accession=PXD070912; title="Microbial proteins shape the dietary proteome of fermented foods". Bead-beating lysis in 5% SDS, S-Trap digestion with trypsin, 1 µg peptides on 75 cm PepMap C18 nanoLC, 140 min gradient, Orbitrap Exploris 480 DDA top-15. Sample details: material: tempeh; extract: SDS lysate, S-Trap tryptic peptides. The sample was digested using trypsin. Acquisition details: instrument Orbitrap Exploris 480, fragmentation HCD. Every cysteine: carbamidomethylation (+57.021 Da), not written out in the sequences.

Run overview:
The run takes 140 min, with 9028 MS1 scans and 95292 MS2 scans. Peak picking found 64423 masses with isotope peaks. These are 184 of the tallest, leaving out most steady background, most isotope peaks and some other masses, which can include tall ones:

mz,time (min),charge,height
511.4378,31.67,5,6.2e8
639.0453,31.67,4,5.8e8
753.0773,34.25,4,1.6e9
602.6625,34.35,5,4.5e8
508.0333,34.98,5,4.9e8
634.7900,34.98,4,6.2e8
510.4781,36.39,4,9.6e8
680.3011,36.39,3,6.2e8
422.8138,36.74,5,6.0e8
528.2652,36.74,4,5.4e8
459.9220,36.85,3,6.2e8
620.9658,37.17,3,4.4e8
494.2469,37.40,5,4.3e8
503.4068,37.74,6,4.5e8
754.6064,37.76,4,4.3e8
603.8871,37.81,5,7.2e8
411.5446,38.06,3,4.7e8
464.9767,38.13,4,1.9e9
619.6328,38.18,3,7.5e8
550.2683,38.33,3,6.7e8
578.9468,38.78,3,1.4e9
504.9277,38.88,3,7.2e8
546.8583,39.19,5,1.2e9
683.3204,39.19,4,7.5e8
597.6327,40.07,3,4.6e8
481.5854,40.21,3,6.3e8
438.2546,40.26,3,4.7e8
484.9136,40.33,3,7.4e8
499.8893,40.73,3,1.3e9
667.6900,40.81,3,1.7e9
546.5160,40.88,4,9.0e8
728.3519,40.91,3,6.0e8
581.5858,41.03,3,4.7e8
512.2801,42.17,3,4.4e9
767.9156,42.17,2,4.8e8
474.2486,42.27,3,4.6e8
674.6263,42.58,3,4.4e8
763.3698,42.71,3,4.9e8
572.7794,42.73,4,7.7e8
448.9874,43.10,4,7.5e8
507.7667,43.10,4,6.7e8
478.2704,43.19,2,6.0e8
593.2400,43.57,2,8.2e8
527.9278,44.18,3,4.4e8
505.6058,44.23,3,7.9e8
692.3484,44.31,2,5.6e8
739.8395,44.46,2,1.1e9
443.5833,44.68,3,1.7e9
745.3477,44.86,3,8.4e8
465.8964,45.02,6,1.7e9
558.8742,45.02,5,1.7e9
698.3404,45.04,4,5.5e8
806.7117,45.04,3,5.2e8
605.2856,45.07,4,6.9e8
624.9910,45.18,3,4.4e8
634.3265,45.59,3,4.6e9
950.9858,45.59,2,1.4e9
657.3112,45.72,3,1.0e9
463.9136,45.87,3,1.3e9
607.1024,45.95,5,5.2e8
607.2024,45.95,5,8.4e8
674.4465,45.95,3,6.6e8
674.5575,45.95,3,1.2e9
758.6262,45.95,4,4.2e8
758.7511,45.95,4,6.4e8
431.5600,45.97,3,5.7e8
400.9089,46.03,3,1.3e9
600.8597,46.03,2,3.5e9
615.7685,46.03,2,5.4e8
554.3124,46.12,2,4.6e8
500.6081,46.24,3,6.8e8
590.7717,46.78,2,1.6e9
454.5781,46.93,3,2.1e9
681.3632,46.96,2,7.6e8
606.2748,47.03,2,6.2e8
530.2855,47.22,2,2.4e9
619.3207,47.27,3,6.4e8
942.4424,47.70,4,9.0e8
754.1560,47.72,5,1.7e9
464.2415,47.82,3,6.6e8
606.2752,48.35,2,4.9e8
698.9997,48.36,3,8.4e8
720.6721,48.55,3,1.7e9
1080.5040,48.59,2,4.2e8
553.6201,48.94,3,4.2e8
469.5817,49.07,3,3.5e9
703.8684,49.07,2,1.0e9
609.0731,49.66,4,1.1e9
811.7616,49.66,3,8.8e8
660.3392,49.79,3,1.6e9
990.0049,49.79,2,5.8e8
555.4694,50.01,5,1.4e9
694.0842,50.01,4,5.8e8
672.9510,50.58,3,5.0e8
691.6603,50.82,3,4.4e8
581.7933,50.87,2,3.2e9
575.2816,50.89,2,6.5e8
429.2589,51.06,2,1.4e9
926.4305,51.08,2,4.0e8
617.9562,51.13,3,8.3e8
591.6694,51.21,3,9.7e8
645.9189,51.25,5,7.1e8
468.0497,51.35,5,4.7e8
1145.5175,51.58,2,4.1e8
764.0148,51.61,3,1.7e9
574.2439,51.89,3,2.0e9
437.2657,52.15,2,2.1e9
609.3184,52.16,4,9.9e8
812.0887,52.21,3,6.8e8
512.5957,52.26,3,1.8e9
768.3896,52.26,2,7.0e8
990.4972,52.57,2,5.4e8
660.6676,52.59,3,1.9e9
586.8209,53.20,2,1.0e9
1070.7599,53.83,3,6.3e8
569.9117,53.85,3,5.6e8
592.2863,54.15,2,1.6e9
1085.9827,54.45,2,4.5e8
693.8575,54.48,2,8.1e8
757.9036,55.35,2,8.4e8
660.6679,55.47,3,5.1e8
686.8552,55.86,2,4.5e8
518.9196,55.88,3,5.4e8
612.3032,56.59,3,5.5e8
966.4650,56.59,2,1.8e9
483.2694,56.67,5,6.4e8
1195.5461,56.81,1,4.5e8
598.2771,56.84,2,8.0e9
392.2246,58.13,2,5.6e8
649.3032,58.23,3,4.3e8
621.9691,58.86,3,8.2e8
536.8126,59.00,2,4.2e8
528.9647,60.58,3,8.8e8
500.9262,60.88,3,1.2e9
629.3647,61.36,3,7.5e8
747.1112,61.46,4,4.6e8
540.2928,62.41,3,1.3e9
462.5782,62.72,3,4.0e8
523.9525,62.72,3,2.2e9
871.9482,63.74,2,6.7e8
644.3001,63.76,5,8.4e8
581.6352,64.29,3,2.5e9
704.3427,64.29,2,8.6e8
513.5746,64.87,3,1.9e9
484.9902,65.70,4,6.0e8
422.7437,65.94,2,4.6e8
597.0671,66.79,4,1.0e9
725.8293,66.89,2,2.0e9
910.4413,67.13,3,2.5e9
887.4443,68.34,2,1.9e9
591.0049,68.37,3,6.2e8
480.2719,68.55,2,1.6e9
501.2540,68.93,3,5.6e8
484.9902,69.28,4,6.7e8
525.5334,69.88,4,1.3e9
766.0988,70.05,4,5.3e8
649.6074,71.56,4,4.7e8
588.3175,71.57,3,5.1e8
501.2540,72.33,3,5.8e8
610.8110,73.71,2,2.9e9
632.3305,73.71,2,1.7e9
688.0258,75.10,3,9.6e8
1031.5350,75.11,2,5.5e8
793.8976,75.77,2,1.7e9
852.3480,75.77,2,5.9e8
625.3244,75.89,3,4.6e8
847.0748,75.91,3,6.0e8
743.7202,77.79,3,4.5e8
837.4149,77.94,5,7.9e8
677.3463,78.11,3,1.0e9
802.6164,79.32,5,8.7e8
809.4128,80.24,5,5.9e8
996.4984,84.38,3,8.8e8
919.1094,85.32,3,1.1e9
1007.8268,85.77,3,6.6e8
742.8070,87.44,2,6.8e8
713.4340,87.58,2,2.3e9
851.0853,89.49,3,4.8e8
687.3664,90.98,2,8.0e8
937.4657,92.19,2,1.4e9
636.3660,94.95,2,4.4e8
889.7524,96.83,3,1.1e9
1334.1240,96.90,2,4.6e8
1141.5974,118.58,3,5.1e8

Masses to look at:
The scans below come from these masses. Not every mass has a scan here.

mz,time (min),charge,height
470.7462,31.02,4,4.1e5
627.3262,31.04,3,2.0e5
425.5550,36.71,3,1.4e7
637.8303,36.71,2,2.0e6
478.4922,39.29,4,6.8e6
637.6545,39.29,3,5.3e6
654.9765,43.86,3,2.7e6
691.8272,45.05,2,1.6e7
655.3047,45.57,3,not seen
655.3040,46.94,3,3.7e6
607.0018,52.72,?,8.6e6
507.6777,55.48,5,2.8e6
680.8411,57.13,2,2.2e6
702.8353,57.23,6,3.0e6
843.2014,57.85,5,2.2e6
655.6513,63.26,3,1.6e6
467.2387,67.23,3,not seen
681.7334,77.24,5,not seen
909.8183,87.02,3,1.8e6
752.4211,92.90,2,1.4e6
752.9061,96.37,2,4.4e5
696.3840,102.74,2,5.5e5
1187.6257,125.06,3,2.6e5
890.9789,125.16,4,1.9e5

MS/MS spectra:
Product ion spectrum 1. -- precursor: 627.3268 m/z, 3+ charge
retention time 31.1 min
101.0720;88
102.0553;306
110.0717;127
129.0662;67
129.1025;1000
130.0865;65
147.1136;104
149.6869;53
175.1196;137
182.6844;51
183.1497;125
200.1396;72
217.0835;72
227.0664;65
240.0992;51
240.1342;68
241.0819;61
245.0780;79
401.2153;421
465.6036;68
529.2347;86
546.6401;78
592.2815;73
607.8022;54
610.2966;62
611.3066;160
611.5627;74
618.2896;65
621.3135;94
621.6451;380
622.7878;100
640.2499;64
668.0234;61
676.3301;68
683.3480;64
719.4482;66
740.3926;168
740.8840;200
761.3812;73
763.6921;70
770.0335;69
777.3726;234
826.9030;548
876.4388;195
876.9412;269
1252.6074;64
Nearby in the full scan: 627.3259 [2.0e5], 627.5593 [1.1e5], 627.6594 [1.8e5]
Peak identities: y(1) at 175.1196 | y(3) at 401.2153 | y(11)^2 at 676.3301 | y(13)^2 at 777.3726 | y(14)^2 at 826.9030 | y(15)^2 at 876.4388 | b(13)^2 at 740.3926 | prec-H2O^3 at 621.3135 | prec-NH3^3 at 621.6451 | imm. E at 102.0553 | imm. H at 110.0717 | y(15)^2 M+1 at 876.9412
Shortlist: {"KVVSDAVHKREDDPER": "90%"}

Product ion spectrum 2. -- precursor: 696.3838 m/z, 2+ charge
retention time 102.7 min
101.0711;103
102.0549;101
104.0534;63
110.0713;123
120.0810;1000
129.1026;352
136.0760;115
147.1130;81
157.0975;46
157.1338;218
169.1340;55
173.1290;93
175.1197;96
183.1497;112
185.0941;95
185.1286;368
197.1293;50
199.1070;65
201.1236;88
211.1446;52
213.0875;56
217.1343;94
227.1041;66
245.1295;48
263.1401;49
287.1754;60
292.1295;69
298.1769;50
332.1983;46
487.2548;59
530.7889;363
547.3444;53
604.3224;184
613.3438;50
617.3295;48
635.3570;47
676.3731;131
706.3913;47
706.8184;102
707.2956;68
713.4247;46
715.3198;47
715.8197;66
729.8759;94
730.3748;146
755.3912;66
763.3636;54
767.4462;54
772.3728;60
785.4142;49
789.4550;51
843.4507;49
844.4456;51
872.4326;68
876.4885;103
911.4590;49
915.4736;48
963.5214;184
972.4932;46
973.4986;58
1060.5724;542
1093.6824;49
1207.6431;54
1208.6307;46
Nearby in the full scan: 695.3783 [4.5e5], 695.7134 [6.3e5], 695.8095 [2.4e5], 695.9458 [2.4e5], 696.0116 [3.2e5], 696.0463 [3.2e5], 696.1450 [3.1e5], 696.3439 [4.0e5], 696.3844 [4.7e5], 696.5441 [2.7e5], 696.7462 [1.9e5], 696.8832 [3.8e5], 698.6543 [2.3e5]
Peak identities: y(1) at 147.1130 | y(6) at 676.3731 | y(7) at 789.4550 | y(8) at 876.4885 | y(9) at 963.5214 | y(10) at 1060.5724 | y(10)^2 at 530.7889 | y(11) at 1207.6431 | y(11)^2 at 604.3224 | b(2) at 185.1286 | b(3) at 332.1983 | y(1)-H2O at 129.1026 | a(2) at 157.1338 | internal-PS-CO at 157.0975 | internal-SI-CO at 173.1290 | internal-PS at 185.0941 | internal-SI at 201.1236 | internal-FP-CO at 217.1343 | internal-FP at 245.1295 | imm. M at 104.0534 | imm. F at 120.0810
Shortlist: {"ALFPSSIGLDMLK": "99%"}

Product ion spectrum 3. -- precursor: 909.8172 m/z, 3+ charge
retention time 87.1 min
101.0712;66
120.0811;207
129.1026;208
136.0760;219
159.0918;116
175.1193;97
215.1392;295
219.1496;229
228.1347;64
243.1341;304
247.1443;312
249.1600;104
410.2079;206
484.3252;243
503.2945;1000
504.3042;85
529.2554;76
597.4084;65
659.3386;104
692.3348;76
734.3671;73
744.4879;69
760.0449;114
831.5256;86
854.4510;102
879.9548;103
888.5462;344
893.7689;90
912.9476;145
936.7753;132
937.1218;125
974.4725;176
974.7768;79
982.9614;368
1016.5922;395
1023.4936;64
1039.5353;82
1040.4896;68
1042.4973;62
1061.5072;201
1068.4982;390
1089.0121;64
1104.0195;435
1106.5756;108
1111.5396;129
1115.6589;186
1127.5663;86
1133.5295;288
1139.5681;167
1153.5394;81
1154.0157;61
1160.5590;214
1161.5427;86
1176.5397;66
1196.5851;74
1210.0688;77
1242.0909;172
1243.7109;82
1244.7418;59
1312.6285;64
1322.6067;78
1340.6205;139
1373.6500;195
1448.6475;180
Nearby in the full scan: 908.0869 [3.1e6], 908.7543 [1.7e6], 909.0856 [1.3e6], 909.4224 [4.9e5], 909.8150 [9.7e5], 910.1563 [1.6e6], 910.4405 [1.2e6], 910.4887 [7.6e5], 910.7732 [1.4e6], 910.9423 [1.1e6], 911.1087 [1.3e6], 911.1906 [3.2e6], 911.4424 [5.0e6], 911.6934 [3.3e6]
Peak identities: y(1) at 175.1193 | y(4) at 484.3252 | y(5) at 597.4084 | y(6) at 744.4879 | y(8) at 888.5462 | y(9) at 1016.5922 | y(10) at 1115.6589 | y(11) at 1243.7109 | b(7) at 659.3386 | b(11) at 1127.5663 | b(13) at 1312.6285 | b(14)^2 at 692.3348 | imm. Q at 101.0712 | imm. F at 120.0811
Shortlist: {"VKAGDSTPEELANATQVQGSFLPIVR": "90%"}

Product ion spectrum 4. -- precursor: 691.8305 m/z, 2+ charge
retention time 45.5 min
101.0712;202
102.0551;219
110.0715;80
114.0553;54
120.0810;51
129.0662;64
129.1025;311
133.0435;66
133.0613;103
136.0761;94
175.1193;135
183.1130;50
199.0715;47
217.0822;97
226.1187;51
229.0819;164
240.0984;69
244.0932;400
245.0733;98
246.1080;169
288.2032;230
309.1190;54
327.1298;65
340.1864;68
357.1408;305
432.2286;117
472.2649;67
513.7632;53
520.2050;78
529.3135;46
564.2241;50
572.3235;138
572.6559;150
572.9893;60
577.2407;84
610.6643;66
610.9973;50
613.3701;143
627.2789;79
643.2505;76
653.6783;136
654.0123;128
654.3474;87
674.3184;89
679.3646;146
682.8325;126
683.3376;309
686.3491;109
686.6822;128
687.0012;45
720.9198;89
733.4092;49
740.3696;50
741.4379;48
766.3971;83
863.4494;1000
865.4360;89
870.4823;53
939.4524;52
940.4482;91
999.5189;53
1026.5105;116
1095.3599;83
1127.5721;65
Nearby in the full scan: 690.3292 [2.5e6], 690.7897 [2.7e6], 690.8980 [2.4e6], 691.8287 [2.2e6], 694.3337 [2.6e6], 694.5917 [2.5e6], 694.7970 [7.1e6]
Peak identities: y(1) at 175.1193 | y(6) at 679.3646 | y(6)^2 at 340.1864 | y(7) at 766.3971 | y(8) at 863.4494 | y(8)^2 at 432.2286 | y(9) at 1026.5105 | y(9)^2 at 513.7632 | b(1) at 114.0553 | b(2) at 229.0819 | b(3) at 357.1408 | b(4) at 520.2050 | imm. Q at 101.0712 | imm. H at 110.0715 | imm. Y at 136.0761
Shortlist: {"[Acetyl]-ADQYPSPAQAHR": "99%"}

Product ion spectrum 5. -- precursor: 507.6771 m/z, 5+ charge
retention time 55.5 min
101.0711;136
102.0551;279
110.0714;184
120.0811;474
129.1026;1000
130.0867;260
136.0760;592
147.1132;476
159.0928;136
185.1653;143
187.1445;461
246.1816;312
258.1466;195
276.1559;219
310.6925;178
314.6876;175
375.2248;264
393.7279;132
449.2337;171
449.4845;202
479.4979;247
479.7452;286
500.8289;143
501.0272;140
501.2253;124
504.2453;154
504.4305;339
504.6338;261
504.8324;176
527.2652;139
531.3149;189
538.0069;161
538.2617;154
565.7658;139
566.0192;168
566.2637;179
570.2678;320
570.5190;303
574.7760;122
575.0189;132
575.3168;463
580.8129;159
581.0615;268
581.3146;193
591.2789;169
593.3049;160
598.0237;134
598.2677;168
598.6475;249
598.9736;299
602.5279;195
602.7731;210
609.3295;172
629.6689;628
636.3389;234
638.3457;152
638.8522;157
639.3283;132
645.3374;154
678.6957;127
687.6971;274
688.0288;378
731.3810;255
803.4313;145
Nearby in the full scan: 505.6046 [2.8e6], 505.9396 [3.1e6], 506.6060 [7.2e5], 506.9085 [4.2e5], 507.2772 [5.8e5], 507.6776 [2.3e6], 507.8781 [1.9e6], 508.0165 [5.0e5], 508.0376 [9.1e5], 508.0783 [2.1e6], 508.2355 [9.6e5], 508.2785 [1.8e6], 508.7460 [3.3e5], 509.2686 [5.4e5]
Peak identities: y(1) at 147.1132 | y(2) at 276.1559 | y(3) at 375.2248 | y(5) at 531.3149 | y(6)^2 at 314.6876 | y(15)^3 at 575.3168 | y(16)^3 at 629.6689 | y(17)^3 at 678.6957 | y(19)^3 at 731.3810 | b(15)^3 at 598.6475 | b(16)^3 at 636.3389 | b(18)^3 at 687.6971 | y(1)-H2O at 129.1026 | y(1)-NH3 at 130.0867 | y(2)-H2O at 258.1466 | a(2) at 187.1445 | imm. E at 102.0551 | imm. H at 110.0714 | imm. F at 120.0811 | imm. Y at 136.0760 | b(18)^3 M+1 at 688.0288
Shortlist: {"TLKGTFYGHYRPRTDIPGVVEK": "99%"}

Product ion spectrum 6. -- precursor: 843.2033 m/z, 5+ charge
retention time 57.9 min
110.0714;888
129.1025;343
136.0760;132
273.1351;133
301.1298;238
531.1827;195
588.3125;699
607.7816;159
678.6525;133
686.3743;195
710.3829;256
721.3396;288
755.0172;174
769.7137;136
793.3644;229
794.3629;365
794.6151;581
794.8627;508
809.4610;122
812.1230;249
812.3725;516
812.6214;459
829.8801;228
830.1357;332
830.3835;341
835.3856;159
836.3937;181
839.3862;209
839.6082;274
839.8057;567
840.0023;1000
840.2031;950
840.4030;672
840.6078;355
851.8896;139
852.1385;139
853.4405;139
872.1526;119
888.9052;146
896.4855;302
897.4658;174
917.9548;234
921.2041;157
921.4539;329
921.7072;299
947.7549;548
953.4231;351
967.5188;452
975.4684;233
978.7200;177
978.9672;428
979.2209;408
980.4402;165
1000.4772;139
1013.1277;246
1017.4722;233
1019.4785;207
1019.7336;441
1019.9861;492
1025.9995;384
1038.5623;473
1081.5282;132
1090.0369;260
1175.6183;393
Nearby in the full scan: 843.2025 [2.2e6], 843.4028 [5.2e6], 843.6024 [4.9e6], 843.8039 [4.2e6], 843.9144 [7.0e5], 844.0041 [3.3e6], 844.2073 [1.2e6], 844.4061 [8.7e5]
Peak identities: y(6) at 710.3829 | y(7) at 809.4610 | y(8) at 896.4855 | y(9) at 967.5188 | y(10) at 1038.5623 | y(11) at 1175.6183 | y(11)^2 at 588.3125 | y(13)^2 at 686.3743 | y(16)^2 at 853.4405 | y(17)^2 at 917.9548 | y(18)^2 at 975.4684 | y(19)^2 at 1025.9995 | y(20)^2 at 1090.0369 | y(21)^3 at 769.7137 | b(2) at 301.1298 | b(4) at 531.1827 | b(8) at 1000.4772 | b(10)^2 at 607.7816 | b(15)^2 at 888.9052 | b(16)^2 at 953.4231 | b(17)^2 at 1017.4722 | b(17)^3 at 678.6525 | b(18)^3 at 721.3396 | b(19)^3 at 755.0172 | b(20)^3 at 793.3644 | b(24)^3 at 947.7549 | b(26)^3 at 1013.1277 | b(9)-H2O at 1081.5282 | a(2) at 273.1351 | prec-H2O^5 at 839.6082 | prec-NH3^5 at 839.8057 | imm. H at 110.0714 | imm. Y at 136.0760 | prec-NH3^5 M+1 at 840.0023 | prec-NH3^5 M+2 at 840.2031 | prec-NH3^5 M+3 at 840.4030
Shortlist: {"HYDDQGRKVDEYGNVEKQTDEYGNPVHAASVTYVATR": "99%"}

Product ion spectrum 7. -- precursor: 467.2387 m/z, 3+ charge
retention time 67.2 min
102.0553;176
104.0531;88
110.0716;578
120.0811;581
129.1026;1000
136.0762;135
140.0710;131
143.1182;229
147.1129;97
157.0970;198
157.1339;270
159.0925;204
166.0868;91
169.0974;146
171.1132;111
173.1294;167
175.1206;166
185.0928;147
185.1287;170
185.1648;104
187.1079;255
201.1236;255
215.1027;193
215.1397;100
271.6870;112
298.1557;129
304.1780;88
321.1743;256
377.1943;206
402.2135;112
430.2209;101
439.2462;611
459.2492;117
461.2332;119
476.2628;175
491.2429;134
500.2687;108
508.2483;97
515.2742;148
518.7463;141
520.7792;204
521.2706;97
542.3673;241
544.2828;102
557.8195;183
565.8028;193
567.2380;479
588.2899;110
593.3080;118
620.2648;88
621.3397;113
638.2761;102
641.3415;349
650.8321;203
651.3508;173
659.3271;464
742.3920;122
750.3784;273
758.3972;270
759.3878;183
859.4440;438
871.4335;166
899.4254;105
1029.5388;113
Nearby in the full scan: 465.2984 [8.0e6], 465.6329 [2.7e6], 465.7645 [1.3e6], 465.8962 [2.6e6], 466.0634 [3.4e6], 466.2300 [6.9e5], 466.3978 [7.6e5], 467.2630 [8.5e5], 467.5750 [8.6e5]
Peak identities: y(1) at 166.0868 | y(3) at 402.2135 | y(5) at 544.2828 | y(6) at 641.3415 | y(6)^2 at 321.1743 | y(7) at 742.3920 | y(8) at 871.4335 | y(9)^2 at 500.2687 | y(10)^2 at 593.3080 | b(2) at 215.1027 | b(9)-NH3^2 at 491.2429 | a(2) at 187.1079 | prec-H2O^3 at 461.2332 | internal-PAAH at 377.1943 | internal-PAAHV at 476.2628 | imm. E at 102.0553 | imm. H at 110.0716 | imm. F at 120.0811 | imm. W at 159.0925
Shortlist: {"VDWKETPAAHVF": "99%"}

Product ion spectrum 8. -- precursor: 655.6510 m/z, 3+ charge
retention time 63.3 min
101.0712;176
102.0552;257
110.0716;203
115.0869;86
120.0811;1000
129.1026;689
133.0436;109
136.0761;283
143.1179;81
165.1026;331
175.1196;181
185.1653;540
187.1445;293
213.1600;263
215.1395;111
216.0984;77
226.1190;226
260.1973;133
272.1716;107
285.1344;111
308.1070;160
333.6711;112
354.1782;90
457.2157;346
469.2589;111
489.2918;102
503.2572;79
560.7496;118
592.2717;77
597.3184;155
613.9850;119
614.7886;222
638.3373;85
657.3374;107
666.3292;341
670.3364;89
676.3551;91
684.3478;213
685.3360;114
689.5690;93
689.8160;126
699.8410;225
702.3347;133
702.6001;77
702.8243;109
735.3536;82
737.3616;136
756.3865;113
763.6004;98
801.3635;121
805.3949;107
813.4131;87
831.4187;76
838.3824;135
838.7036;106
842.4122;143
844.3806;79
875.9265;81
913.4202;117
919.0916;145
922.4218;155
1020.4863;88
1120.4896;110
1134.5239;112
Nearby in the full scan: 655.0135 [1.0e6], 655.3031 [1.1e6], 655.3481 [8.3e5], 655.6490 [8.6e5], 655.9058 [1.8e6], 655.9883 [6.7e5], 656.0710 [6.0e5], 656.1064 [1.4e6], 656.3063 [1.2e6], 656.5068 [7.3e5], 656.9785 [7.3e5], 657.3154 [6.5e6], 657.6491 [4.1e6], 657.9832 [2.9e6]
Peak identities: y(2) at 260.1973 | y(6) at 676.3551 | y(7) at 805.3949 | y(9) at 1020.4863 | y(10) at 1134.5239 | b(2) at 285.1344 | b(4) at 469.2589 | b(5) at 597.3184 | b(6) at 684.3478 | b(7) at 831.4187 | b(12)^2 at 702.8243 | b(6)-H2O at 666.3292 | b(6)-H2O^2 at 333.6711 | b(7)-H2O at 813.4131 | b(15)-H2O^2 at 844.3806 | imm. Q at 101.0712 | imm. E at 102.0552 | imm. H at 110.0716 | imm. F at 120.0811
Shortlist: {"HFLAQSFNTNEDTAEKL": "99%"}

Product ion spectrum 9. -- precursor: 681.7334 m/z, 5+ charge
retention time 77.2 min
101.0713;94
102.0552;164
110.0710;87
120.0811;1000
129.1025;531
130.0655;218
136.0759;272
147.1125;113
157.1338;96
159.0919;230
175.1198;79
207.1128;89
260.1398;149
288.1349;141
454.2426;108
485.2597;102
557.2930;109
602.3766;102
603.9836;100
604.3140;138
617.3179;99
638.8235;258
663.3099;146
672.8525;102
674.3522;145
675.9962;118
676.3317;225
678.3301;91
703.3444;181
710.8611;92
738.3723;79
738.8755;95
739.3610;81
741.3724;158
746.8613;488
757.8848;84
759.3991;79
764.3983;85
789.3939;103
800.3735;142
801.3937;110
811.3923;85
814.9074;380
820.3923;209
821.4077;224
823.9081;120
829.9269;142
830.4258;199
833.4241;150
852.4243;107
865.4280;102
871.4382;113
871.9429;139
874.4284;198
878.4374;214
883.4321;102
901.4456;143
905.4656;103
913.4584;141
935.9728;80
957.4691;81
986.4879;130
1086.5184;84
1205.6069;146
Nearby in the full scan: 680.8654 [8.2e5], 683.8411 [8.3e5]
Peak identities: y(1) at 147.1125 | y(7) at 800.3735 | y(8) at 913.4584 | y(10)^2 at 557.2930 | y(11)^2 at 638.8235 | y(12)^2 at 703.3444 | y(13)^2 at 746.8613 | y(14)^2 at 820.3923 | y(25)^3 at 957.4691 | y(29)^3 at 1086.5184 | b(6) at 663.3099 | b(13)^2 at 738.8755 | b(14)^2 at 789.3939 | b(16)^2 at 883.4321 | y(1)-H2O at 129.1025 | y(14)-H2O^2 at 811.3923 | b(15)-H2O^2 at 823.9081 | b(16)-H2O^2 at 874.4284 | a(2) at 207.1128 | prec-NH3^5 at 678.3301 | imm. Q at 101.0713 | imm. E at 102.0552 | imm. H at 110.0710 | imm. F at 120.0811 | imm. Y at 136.0759
Shortlist: {"FSKN[Deamidated]GQPIYHFVGTSTFSEYTVLHEGCVAK": "65%"}

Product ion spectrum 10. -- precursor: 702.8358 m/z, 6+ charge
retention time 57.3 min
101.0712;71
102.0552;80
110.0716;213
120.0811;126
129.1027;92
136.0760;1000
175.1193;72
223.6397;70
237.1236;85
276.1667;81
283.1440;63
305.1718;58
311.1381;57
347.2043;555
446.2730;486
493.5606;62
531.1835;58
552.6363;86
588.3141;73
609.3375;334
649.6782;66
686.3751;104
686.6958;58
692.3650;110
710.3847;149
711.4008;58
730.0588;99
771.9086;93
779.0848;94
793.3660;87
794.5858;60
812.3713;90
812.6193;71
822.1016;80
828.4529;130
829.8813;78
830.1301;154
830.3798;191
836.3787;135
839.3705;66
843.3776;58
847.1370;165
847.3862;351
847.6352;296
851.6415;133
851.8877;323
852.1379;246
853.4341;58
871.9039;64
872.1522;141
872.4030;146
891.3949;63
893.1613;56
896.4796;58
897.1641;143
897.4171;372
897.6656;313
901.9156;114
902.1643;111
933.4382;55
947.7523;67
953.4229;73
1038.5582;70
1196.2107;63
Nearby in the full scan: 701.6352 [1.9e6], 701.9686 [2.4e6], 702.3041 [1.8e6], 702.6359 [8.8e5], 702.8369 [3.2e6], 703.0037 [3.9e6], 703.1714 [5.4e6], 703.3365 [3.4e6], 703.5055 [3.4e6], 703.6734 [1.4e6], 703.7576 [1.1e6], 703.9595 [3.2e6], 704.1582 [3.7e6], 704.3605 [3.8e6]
Same neutral mass as scan 6, in a different charge state. The peaks in common include scan 6's b(20)^3, b(24)^3, y(6), y(8), y(10), y(11)^2, y(13)^2 and y(16)^2.
Peak identities: y(1) at 175.1193 | y(2) at 276.1667 | y(3) at 347.2043 | y(4) at 446.2730 | y(4)^2 at 223.6397 | y(5) at 609.3375 | y(5)^2 at 305.1718 | y(6) at 710.3847 | y(8) at 896.4796 | y(10) at 1038.5582 | y(11)^2 at 588.3141 | y(13)^2 at 686.3751 | y(15)^2 at 771.9086 | y(16)^2 at 853.4341 | b(4) at 531.1835 | b(14)^2 at 839.3705 | b(16)^2 at 953.4229 | b(20)^3 at 793.3660 | b(21)^3 at 836.3787 | b(24)^3 at 947.7523 | imm. Q at 101.0712 | imm. E at 102.0552 | imm. H at 110.0716 | imm. Y at 136.0760
Shortlist: {"HYDDQGRKVDEYGNVEKQTDEYGNPVHAASVTYVATR": "90%"}

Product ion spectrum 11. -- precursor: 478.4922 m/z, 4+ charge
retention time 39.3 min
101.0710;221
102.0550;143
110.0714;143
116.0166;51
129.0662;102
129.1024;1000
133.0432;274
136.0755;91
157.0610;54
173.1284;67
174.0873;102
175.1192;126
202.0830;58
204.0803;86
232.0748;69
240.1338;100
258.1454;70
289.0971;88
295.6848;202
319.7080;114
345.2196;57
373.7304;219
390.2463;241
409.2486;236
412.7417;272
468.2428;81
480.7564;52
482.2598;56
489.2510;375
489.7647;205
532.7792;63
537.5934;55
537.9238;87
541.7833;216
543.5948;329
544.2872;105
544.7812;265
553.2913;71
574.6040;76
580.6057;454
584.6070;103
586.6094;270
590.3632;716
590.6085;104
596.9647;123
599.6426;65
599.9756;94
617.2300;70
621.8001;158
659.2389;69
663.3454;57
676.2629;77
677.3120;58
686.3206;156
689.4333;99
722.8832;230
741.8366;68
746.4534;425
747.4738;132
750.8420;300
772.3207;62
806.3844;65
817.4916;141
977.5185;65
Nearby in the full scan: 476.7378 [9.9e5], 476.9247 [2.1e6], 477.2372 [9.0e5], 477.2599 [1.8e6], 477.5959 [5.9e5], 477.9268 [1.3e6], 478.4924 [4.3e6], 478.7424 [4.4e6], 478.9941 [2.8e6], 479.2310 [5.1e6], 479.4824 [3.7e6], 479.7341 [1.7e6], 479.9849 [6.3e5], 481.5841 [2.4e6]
Peak identities: y(1) at 175.1192 | y(3) at 390.2463 | y(5) at 590.3632 | y(5)^2 at 295.6848 | y(6) at 689.4333 | y(6)^2 at 345.2196 | y(7) at 746.4534 | y(7)^2 at 373.7304 | y(8) at 817.4916 | y(8)^2 at 409.2486 | y(9) at 977.5185 | y(10)^2 at 553.2913 | y(13)^2 at 722.8832 | y(13)^3 at 482.2598 | y(16)^3 at 599.6426 | b(2) at 202.0830 | b(7) at 806.3844 | y(9)-NH3^2 at 480.7564 | y(10)-H2O^2 at 544.2872 | y(10)-NH3^2 at 544.7812 | a(2) at 174.0873 | internal-GVT-H2O at 240.1338 | internal-GVT at 258.1454 | internal-CAG at 289.0971 | internal-PELQ at 468.2428 | imm. Q at 101.0710 | imm. E at 102.0550 | imm. H at 110.0714 | imm. C(cam) at 133.0432 | y(16)^3 M+1 at 599.9756
Shortlist: {"NSQHPELQCAGVTVSKR": "99%"}

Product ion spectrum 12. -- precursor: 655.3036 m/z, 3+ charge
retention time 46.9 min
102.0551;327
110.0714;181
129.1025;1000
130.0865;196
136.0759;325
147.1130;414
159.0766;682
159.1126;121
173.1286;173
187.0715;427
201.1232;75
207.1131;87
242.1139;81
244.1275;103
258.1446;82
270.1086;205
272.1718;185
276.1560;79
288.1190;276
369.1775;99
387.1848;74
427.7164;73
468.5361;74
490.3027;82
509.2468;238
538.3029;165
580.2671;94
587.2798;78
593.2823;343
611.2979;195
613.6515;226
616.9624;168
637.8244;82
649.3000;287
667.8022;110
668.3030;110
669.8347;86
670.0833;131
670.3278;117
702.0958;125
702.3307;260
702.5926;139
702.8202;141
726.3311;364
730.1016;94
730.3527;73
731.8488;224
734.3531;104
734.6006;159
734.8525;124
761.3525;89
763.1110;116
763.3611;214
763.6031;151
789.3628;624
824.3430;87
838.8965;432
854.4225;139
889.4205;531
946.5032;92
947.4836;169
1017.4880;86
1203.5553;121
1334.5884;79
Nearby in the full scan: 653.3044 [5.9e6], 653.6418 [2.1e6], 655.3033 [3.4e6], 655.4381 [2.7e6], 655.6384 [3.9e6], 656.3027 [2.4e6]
Peak identities: y(1) at 147.1130 | y(2) at 276.1560 | y(5) at 611.2979 | y(6) at 726.3311 | y(7) at 854.4225 | y(7)^2 at 427.7164 | y(8) at 1017.4880 | y(8)^2 at 509.2468 | y(10) at 1203.5553 | y(11) at 1334.5884 | y(11)^2 at 667.8022 | y(12)^2 at 731.8488 | y(13)^2 at 789.3628 | y(14)^2 at 838.8965 | y(15)^2 at 889.4205 | y(15)^3 at 593.2823 | y(16)^3 at 616.9624 | b(2) at 187.0715 | b(3) at 288.1190 | b(4) at 387.1848 | b(7) at 761.3525 | y(1)-H2O at 129.1025 | y(1)-NH3 at 130.0865 | y(2)-H2O at 258.1446 | b(3)-H2O at 270.1086 | b(4)-H2O at 369.1775 | b(12)-H2O^2 at 668.3030 | a(2) at 159.0766 | prec-H2O^3 at 649.3000 | internal-TV-CO at 173.1286 | internal-TV at 201.1232 | internal-N[Deamidated]K at 244.1275 | imm. E at 102.0551 | imm. Y at 136.0759
Shortlist: {"DATVN[Deamidated]KMGEYKDYTAEK": "99%"}

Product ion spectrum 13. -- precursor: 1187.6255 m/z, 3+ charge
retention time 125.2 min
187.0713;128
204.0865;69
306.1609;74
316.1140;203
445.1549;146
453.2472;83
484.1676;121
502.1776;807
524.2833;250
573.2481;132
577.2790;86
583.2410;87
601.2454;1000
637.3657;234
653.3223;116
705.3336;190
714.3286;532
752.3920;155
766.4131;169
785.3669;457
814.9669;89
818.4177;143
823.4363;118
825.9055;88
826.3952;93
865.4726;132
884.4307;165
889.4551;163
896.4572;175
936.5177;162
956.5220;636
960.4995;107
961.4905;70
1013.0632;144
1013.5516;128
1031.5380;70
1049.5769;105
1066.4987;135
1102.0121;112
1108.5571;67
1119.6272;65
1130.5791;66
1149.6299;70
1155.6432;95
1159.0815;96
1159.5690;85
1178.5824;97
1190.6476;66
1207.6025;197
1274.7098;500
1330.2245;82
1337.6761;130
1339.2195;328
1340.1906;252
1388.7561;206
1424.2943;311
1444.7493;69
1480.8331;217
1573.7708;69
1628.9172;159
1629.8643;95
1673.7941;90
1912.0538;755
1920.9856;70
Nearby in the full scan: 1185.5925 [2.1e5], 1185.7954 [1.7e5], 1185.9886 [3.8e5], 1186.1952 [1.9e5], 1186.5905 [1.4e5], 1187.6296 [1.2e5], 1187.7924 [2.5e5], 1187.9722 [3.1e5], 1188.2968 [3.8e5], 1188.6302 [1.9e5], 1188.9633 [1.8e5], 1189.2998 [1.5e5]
Peak identities: y(14) at 1628.9172 | y(14)^2 at 814.9669 | y(17) at 1912.0538 | y(17)^2 at 956.5220 | y(18)^2 at 1013.0632 | y(21)^2 at 1119.6272 | y(23)^2 at 1190.6476 | y(25)^2 at 1274.7098 | y(26)^2 at 1339.2195 | y(27)^2 at 1388.7561 | y(28)^2 at 1424.2943 | y(29)^2 at 1480.8331 | b(2) at 187.0713 | b(3) at 316.1140 | b(4) at 445.1549 | b(5) at 502.1776 | b(6) at 601.2454 | b(7) at 714.3286 | b(8) at 785.3669 | b(9) at 884.4307 | y(26)-H2O^2 at 1330.2245 | b(5)-H2O at 484.1676 | b(6)-H2O at 583.2410 | a(6) at 573.2481 | internal-PAAAAA at 453.2472
Shortlist: {"[Acetyl]-SGEEGVIAVEPAAAAAAIPGEPMDIMTALQLVLRK": "90%"}

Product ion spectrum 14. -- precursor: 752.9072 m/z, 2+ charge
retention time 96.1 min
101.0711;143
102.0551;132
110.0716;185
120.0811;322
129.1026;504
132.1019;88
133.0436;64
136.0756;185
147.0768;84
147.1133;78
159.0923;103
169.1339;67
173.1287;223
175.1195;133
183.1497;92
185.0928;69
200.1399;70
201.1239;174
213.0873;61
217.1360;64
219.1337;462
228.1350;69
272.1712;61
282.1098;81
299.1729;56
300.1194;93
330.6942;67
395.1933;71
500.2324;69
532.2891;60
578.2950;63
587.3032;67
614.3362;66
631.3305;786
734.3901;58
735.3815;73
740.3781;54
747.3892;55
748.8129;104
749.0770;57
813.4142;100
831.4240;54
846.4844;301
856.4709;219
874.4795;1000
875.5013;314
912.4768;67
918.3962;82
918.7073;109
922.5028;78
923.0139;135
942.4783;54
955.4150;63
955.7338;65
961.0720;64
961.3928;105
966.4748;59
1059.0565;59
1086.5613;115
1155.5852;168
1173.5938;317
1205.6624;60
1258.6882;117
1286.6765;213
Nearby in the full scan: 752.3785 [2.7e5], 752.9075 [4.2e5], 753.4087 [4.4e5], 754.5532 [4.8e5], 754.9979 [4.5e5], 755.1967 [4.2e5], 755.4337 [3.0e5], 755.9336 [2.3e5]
Peak identities: y(1) at 132.1019 | y(2) at 219.1337 | y(6) at 631.3305 | y(11) at 1205.6624 | b(8) at 874.4795 | b(10) at 1086.5613 | b(11) at 1173.5938 | b(11)^2 at 587.3032 | b(12) at 1286.6765 | y(2)-H2O at 201.1239 | b(8)-H2O at 856.4709 | b(11)-H2O at 1155.5852 | b(11)-H2O^2 at 578.2950 | a(1) at 102.0551 | a(8) at 846.4844 | a(12) at 1258.6882 | internal-PN[Deamidated]-CO at 185.0928 | internal-PN[Deamidated] at 213.0873 | internal-PN[Deamidated]S-H2O at 282.1098 | internal-PN[Deamidated]S at 300.1194 | internal-PN[Deamidated]SIS at 500.2324 | imm. F at 120.0811
Shortlist: {"EGLTFRGIPN[Deamidated]SISI": "85%"}

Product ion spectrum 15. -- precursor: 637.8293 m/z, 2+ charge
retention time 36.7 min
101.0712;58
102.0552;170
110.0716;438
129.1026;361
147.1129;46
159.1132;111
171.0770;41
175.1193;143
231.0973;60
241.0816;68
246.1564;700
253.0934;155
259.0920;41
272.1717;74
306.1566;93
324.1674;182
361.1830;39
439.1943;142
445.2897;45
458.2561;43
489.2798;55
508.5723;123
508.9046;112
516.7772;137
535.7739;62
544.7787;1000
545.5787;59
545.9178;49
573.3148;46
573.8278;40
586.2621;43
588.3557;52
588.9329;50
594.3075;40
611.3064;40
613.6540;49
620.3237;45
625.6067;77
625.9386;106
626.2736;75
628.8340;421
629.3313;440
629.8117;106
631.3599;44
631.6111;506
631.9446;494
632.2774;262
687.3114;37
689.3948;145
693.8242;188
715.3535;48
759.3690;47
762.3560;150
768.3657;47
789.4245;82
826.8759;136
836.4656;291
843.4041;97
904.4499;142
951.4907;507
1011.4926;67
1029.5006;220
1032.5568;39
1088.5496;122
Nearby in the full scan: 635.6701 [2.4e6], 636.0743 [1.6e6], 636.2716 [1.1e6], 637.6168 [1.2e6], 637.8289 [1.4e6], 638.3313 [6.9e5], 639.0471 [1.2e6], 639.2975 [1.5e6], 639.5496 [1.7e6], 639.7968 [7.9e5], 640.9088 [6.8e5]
Peak identities: y(1) at 175.1193 | y(2) at 246.1564 | y(3) at 361.1830 | y(4) at 489.2798 | y(6) at 689.3948 | y(7) at 836.4656 | y(8) at 951.4907 | y(9) at 1088.5496 | y(9)^2 at 544.7787 | y(10)^2 at 594.3075 | b(3) at 324.1674 | b(4) at 439.1943 | b(5) at 586.2621 | b(6) at 687.3114 | b(9) at 1029.5006 | y(9)-H2O^2 at 535.7739 | b(3)-H2O at 306.1566 | b(7)-H2O at 768.3657 | b(9)-H2O at 1011.4926 | a(2) at 159.1132 | internal-HD at 253.0934 | imm. H at 110.0716
Shortlist: {"SVHDFTVKDAR": "99%"}

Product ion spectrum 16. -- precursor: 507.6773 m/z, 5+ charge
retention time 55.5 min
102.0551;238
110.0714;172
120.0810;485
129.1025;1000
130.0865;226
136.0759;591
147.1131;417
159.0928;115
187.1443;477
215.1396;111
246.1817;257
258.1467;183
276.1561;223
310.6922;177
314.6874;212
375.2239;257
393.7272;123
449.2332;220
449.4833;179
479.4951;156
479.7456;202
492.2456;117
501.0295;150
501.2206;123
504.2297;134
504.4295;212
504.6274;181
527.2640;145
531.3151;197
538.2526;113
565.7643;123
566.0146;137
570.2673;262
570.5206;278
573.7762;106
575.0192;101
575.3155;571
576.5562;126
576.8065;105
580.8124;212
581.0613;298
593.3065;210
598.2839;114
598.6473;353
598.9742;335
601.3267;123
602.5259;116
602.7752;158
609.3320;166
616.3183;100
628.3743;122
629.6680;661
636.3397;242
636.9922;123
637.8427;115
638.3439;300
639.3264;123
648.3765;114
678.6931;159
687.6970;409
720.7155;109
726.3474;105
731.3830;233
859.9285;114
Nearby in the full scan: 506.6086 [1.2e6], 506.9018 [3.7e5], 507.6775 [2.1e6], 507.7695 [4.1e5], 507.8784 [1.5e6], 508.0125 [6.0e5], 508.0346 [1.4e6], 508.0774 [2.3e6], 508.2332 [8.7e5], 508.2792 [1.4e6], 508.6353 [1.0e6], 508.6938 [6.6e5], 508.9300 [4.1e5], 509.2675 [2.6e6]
The same precursor as scan 5 and at about the same time. The peaks in common include that scan's y(2), y(3), y(5), y(6)^2, y(15)^3, y(16)^3, y(17)^3 and y(19)^3.
Peak identities: y(1) at 147.1131 | y(2) at 276.1561 | y(3) at 375.2239 | y(5) at 531.3151 | y(6) at 628.3743 | y(6)^2 at 314.6874 | y(15)^3 at 575.3155 | y(16)^3 at 629.6680 | y(17)^3 at 678.6931 | y(19)^3 at 731.3830 | b(2) at 215.1396 | b(6) at 648.3765 | b(15)^3 at 598.6473 | b(16)^3 at 636.3397 | b(18)^3 at 687.6970 | b(19)^3 at 720.7155 | y(1)-H2O at 129.1025 | y(1)-NH3 at 130.0865 | y(2)-H2O at 258.1467 | a(2) at 187.1443 | imm. E at 102.0551 | imm. H at 110.0714 | imm. F at 120.0810 | imm. Y at 136.0759
Shortlist: {"TLKGTFYGHYRPRTDIPGVVEK": "99%"}

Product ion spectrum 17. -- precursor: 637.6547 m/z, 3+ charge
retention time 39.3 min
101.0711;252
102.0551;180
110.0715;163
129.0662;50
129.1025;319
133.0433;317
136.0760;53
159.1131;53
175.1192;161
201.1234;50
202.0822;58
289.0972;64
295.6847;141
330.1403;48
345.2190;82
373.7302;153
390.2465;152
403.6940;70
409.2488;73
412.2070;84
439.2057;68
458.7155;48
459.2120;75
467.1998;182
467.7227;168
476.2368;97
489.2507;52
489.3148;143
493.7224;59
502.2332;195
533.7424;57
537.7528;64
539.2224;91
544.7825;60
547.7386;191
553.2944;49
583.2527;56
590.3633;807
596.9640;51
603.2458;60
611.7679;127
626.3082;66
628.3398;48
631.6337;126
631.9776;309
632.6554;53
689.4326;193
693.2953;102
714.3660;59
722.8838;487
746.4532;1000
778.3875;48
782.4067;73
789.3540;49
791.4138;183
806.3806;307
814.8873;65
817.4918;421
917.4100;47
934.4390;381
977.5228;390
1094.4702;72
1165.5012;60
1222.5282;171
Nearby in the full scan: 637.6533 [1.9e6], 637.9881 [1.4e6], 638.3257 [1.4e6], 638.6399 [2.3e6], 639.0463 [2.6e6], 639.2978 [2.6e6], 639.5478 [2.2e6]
Same neutral mass as scan 11, at another charge and at about the same time. Recurring here: scan 11's y(6)^2, y(7), y(7)^2, y(8), y(8)^2, y(9), y(10)^2 and y(13)^2.
Peak identities: y(1) at 175.1192 | y(3) at 390.2465 | y(4) at 489.3148 | y(5) at 590.3633 | y(5)^2 at 295.6847 | y(6) at 689.4326 | y(6)^2 at 345.2190 | y(7) at 746.4532 | y(7)^2 at 373.7302 | y(8) at 817.4918 | y(8)^2 at 409.2488 | y(9) at 977.5228 | y(10)^2 at 553.2944 | y(13)^2 at 722.8838 | y(14)^2 at 791.4138 | b(2) at 202.0822 | b(3) at 330.1403 | b(4) at 467.1998 | b(6) at 693.2953 | b(7) at 806.3806 | b(7)^2 at 403.6940 | b(8) at 934.4390 | b(8)^2 at 467.7227 | b(9) at 1094.4702 | b(9)^2 at 547.7386 | b(10) at 1165.5012 | b(10)^2 at 583.2527 | b(11) at 1222.5282 | b(11)^2 at 611.7679 | y(10)-NH3^2 at 544.7825 | y(13)-NH3^2 at 714.3660 | y(14)-H2O^2 at 782.4067 | b(7)-NH3 at 789.3540 | b(8)-NH3 at 917.4100 | b(8)-H2O^2 at 458.7155 | b(8)-NH3^2 at 459.2120 | b(9)-NH3^2 at 539.2224 | a(4) at 439.2057 | a(7) at 778.3875 | prec-NH3^3 at 631.9776 | internal-AG at 129.0662 | internal-VT at 201.1234 | internal-QC at 289.0972 | imm. Q at 101.0711 | imm. E at 102.0551 | imm. H at 110.0715 | imm. C(cam) at 133.0433
Shortlist: {"NSQHPELQCAGVTVSKR": "99%"}

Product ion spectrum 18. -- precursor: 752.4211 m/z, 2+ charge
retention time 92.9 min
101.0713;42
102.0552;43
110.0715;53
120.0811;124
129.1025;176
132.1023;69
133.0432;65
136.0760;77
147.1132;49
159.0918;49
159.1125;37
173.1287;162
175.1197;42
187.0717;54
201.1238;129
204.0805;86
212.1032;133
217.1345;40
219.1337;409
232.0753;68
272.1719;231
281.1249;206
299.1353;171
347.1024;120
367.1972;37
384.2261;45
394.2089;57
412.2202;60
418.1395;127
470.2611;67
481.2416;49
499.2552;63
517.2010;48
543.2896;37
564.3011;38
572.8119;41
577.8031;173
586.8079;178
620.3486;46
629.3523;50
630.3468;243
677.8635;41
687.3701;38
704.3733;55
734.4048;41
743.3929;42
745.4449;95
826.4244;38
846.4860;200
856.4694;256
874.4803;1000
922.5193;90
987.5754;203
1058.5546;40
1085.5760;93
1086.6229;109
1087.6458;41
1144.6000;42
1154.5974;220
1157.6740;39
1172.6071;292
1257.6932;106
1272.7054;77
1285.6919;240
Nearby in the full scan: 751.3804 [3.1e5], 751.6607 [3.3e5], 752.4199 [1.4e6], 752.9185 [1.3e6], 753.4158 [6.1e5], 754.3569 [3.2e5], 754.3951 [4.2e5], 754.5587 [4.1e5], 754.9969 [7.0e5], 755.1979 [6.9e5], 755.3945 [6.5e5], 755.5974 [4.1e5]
Compared with scan 14, the neutral mass is about 0.97 Da lighter. Shared peaks include scan 14's b(8), y(1) and y(2). Shifted by that mass, divided by the ion's charge: scan 14's b(10) to 1085.5760, b(11) to 1172.6071, b(11)^2 to 586.8079, b(12) to 1285.6919, y(6) to 630.3468.
Peak identities: y(1) at 132.1023 | y(2) at 219.1337 | y(6) at 630.3468 | b(2) at 187.0717 | b(6) at 704.3733 | b(8) at 874.4803 | b(10) at 1085.5760 | b(10)^2 at 543.2896 | b(11) at 1172.6071 | b(11)^2 at 586.8079 | b(12) at 1285.6919 | y(2)-H2O at 201.1238 | b(8)-H2O at 856.4694 | b(11)-H2O at 1154.5974 | b(11)-H2O^2 at 577.8031 | b(13)-H2O^2 at 677.8635 | a(1) at 102.0552 | a(8) at 846.4860 | a(12) at 1257.6932 | internal-PN at 212.1032 | internal-PNS-H2O at 281.1249 | internal-PNS at 299.1353 | internal-IPNS at 412.2202 | internal-PNSIS at 499.2552 | imm. F at 120.0811
Shortlist: {"EGLTFRGIPNSISI": "90%"}
Likely interfering peptide: CADAVIESLGLDIK (2+, m/z 752.39): y(1) at 147.1132 | b(2) at 232.0753 | b(3) at 347.1024 | b(4) at 418.1395 | y(7) at 745.4449 | y(9) at 987.5754 | y(11) at 1157.6740 | y(12) at 1272.7054

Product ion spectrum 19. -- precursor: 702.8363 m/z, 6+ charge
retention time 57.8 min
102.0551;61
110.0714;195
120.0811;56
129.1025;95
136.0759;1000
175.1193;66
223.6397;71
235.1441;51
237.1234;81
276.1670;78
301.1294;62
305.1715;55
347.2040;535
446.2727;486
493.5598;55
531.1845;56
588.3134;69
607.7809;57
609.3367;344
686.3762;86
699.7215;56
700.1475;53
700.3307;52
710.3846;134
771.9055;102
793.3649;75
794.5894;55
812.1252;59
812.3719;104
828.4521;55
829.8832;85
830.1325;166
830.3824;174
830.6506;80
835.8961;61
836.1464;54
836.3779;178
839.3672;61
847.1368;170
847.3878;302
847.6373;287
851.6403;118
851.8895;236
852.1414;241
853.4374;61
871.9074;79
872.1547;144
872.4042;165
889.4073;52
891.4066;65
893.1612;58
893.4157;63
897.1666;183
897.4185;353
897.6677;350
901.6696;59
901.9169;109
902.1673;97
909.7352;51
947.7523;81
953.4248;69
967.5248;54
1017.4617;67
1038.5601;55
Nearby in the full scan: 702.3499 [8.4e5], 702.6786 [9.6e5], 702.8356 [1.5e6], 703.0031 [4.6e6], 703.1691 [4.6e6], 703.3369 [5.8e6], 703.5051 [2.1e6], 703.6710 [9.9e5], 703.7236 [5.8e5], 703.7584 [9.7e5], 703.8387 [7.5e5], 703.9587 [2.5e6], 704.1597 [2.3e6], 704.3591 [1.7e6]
Same precursor as scan 10 and at about the same time. The peaks in common include scan 10's y(5), y(5)^2, y(6), y(10), y(11)^2, y(13)^2, y(15)^2 and y(16)^2.
Peak identities: y(1) at 175.1193 | y(2) at 276.1670 | y(3) at 347.2040 | y(4) at 446.2727 | y(4)^2 at 223.6397 | y(5) at 609.3367 | y(5)^2 at 305.1715 | y(6) at 710.3846 | y(9) at 967.5248 | y(10) at 1038.5601 | y(11)^2 at 588.3134 | y(13)^2 at 686.3762 | y(15)^2 at 771.9055 | y(16)^2 at 853.4374 | b(2) at 301.1294 | b(4) at 531.1845 | b(10)^2 at 607.7809 | b(14)^2 at 839.3672 | b(16)^2 at 953.4248 | b(17)^2 at 1017.4617 | b(20)^3 at 793.3649 | b(21)^3 at 836.3779 | b(23)^3 at 909.7352 | b(24)^3 at 947.7523 | imm. E at 102.0551 | imm. H at 110.0714 | imm. Y at 136.0759
Shortlist: {"HYDDQGRKVDEYGNVEKQTDEYGNPVHAASVTYVATR": "99%"}

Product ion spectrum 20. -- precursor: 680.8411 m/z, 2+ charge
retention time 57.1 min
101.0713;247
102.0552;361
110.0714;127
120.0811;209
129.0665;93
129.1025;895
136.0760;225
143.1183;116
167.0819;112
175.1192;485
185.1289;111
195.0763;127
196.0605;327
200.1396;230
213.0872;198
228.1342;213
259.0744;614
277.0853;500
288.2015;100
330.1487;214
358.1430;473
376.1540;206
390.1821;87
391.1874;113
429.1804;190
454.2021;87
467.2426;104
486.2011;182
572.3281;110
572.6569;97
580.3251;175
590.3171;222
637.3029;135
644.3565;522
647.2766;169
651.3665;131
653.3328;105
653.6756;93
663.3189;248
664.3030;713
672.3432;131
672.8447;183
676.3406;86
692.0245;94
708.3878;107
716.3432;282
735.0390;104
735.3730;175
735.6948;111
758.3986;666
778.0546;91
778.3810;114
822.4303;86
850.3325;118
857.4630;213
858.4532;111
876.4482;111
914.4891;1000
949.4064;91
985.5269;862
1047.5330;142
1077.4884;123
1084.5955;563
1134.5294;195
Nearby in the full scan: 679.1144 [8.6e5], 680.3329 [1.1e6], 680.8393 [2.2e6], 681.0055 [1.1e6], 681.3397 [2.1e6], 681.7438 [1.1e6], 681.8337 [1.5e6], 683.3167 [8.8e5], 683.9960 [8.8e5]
Peak identities: y(1) at 175.1192 | y(2) at 288.2015 | y(5) at 644.3565 | y(6) at 758.3986 | y(7) at 857.4630 | y(8) at 914.4891 | y(9) at 985.5269 | y(10) at 1084.5955 | b(2) at 277.0853 | b(3) at 376.1540 | b(2)-CH4SO at 213.0872 | b(2)-H2O at 259.0744 | b(3)-H2O at 358.1430 | b(4)-H2O at 429.1804 | b(5)-H2O at 486.2011 | a(1) at 102.0552 | internal-AG-CO at 101.0713 | internal-AG at 129.0665 | internal-VAG at 228.1342
Shortlist: {"EM[Oxidation]VAGVNPCVIR": "99%"}
Likely interfering peptide: RFYLAGNQEQEFLKYQQQQQGGSQSQKGK (5+, m/z 681.54): b(3) at 467.2426 | b(4) at 580.3251 | b(5) at 651.3665 | b(6) at 708.3878 | b(7) at 822.4303

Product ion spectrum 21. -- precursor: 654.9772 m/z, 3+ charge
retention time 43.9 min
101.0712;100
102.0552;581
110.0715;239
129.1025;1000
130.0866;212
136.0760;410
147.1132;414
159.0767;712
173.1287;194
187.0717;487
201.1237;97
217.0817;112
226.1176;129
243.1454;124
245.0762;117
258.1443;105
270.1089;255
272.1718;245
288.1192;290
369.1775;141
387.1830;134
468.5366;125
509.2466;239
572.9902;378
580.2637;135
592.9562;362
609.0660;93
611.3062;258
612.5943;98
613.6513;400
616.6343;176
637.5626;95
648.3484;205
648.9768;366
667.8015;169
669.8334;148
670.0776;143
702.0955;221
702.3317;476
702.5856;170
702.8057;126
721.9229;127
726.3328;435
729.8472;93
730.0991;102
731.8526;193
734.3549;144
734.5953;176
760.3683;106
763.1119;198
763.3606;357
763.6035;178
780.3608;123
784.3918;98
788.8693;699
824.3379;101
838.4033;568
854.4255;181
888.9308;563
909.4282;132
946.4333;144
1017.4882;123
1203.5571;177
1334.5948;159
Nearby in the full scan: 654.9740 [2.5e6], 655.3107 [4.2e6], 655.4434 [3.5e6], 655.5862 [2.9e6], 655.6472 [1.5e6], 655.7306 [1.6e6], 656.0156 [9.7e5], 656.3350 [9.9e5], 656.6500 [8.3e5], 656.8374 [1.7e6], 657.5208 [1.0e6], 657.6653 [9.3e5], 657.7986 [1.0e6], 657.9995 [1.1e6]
Compared with scan 12, this peptide measures about 0.98 Da lighter. The peaks in common include scan 12's y(6), y(7), y(8), y(8)^2, y(10), y(11), y(11)^2 and y(12)^2. Moved by the same mass, divided by the ion's charge: scan 12's b(7) to 760.3683, y(13)^2 to 788.8693, y(14)^2 to 838.4033, y(15)^2 to 888.9308, y(15)^3 to 592.9562.
Peak identities: y(1) at 147.1132 | y(5) at 611.3062 | y(6) at 726.3328 | y(7) at 854.4255 | y(8) at 1017.4882 | y(8)^2 at 509.2466 | y(10) at 1203.5571 | y(11) at 1334.5948 | y(11)^2 at 667.8015 | y(12)^2 at 731.8526 | y(13)^2 at 788.8693 | y(14)^2 at 838.4033 | y(15)^2 at 888.9308 | y(15)^3 at 592.9562 | y(16)^3 at 616.6343 | b(2) at 187.0717 | b(3) at 288.1192 | b(4) at 387.1830 | b(7) at 760.3683 | b(9) at 946.4333 | y(1)-H2O at 129.1025 | y(1)-NH3 at 130.0866 | y(2)-H2O at 258.1443 | y(13)-NH3^2 at 780.3608 | b(3)-H2O at 270.1089 | b(4)-H2O at 369.1775 | a(2) at 159.0767 | prec-H2O^3 at 648.9768 | internal-TV-CO at 173.1287 | internal-TV at 201.1237 | internal-NK at 243.1454 | imm. E at 102.0552 | imm. Y at 136.0760
Shortlist: {"DATVNKMGEYKDYTAEK": "99%"}

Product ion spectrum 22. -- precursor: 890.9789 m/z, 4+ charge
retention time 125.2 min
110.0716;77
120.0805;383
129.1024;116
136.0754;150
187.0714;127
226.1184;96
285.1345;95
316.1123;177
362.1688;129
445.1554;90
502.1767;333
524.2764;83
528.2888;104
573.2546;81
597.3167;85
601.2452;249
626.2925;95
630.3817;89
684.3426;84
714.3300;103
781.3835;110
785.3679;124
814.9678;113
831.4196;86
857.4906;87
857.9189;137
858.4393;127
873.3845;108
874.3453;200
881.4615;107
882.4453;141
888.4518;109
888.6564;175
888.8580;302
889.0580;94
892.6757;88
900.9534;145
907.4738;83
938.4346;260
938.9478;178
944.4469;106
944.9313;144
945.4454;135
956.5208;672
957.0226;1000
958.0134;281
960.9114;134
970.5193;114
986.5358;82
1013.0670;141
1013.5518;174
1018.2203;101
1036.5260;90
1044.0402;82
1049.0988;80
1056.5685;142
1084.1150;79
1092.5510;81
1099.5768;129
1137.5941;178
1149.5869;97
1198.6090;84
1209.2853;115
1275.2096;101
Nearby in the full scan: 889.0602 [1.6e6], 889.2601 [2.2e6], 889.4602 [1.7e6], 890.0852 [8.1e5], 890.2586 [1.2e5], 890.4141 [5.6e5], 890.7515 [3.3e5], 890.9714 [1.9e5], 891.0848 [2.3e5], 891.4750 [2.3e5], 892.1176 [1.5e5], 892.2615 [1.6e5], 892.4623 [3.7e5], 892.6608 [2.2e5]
Same neutral mass as scan 13, in a different charge state and at about the same time. Shared peaks include that scan's b(4), b(5), b(6), b(7), b(8), y(14)^2, y(17)^2 and y(18)^2.
Peak identities: y(14)^2 at 814.9678 | y(17)^2 at 956.5208 | y(18)^2 at 1013.0670 | y(20)^2 at 1084.1150 | b(2) at 187.0714 | b(3) at 316.1123 | b(4) at 445.1554 | b(5) at 502.1767 | b(6) at 601.2452 | b(7) at 714.3300 | b(8) at 785.3679 | y(1)-H2O at 129.1024 | a(6) at 573.2546 | y(17)^2 M+1 at 957.0226
Shortlist: {"[Acetyl]-SGEEGVIAVEPAAAAAAIPGEPMDIMTALQLVLRK": "90%"}

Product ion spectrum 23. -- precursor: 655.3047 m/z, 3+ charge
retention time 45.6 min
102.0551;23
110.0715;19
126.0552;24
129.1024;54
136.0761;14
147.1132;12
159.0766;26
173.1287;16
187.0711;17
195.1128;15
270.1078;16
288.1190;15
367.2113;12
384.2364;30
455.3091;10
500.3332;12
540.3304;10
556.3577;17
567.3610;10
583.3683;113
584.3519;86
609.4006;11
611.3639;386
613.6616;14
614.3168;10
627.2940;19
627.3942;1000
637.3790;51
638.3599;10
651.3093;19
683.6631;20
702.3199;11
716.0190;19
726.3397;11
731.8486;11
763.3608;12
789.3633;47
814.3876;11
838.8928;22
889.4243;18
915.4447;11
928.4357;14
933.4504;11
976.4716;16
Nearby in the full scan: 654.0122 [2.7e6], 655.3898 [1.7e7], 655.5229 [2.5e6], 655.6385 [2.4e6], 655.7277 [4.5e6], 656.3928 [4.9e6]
The same precursor as scan 12. The peaks in common include scan 12's b(2), b(3), y(1), y(6), y(12)^2, y(13)^2, y(14)^2 and y(15)^2.
Peak identities: y(1) at 147.1132 | y(6) at 726.3397 | y(12)^2 at 731.8486 | y(13)^2 at 789.3633 | y(14)^2 at 838.8928 | y(15)^2 at 889.4243 | b(2) at 187.0711 | b(3) at 288.1190 | y(1)-H2O at 129.1024 | b(3)-H2O at 270.1078 | a(2) at 159.0766 | imm. E at 102.0551 | imm. Y at 136.0761
Shortlist: {"DATVN[Deamidated]KMGEYKDYTAEK": "90%"}

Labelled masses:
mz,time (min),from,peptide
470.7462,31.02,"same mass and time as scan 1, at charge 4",KVVSDAVHKREDDPER
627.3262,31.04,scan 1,KVVSDAVHKREDDPER
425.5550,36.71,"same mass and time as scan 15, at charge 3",SVHDFTVKDAR
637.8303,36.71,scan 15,SVHDFTVKDAR
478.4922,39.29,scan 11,NSQHPELQCAGVTVSKR
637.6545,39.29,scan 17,NSQHPELQCAGVTVSKR
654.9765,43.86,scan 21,DATVNKMGEYKDYTAEK
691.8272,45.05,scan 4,[Acetyl]-ADQYPSPAQAHR
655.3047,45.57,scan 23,DATVN[Deamidated]KMGEYKDYTAEK
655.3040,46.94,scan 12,DATVN[Deamidated]KMGEYKDYTAEK
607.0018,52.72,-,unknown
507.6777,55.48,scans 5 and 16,TLKGTFYGHYRPRTDIPGVVEK
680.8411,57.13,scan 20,EM[Oxidation]VAGVNPCVIR
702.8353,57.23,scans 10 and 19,HYDDQGRKVDEYGNVEKQTDEYGNPVHAASVTYVATR
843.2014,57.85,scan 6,HYDDQGRKVDEYGNVEKQTDEYGNPVHAASVTYVATR
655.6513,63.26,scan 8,HFLAQSFNTNEDTAEKL
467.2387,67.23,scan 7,VDWKETPAAHVF
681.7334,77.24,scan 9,FSKN[Deamidated]GQPIYHFVGTSTFSEYTVLHEGCVAK (uncertain)
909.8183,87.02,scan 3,VKAGDSTPEELANATQVQGSFLPIVR
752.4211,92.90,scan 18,EGLTFRGIPNSISI
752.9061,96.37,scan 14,EGLTFRGIPN[Deamidated]SISI
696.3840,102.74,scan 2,ALFPSSIGLDMLK
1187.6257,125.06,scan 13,[Acetyl]-SGEEGVIAVEPAAAAAAIPGEPMDIMTALQLVLRK
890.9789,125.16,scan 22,[Acetyl]-SGEEGVIAVEPAAAAAAIPGEPMDIMTALQLVLRK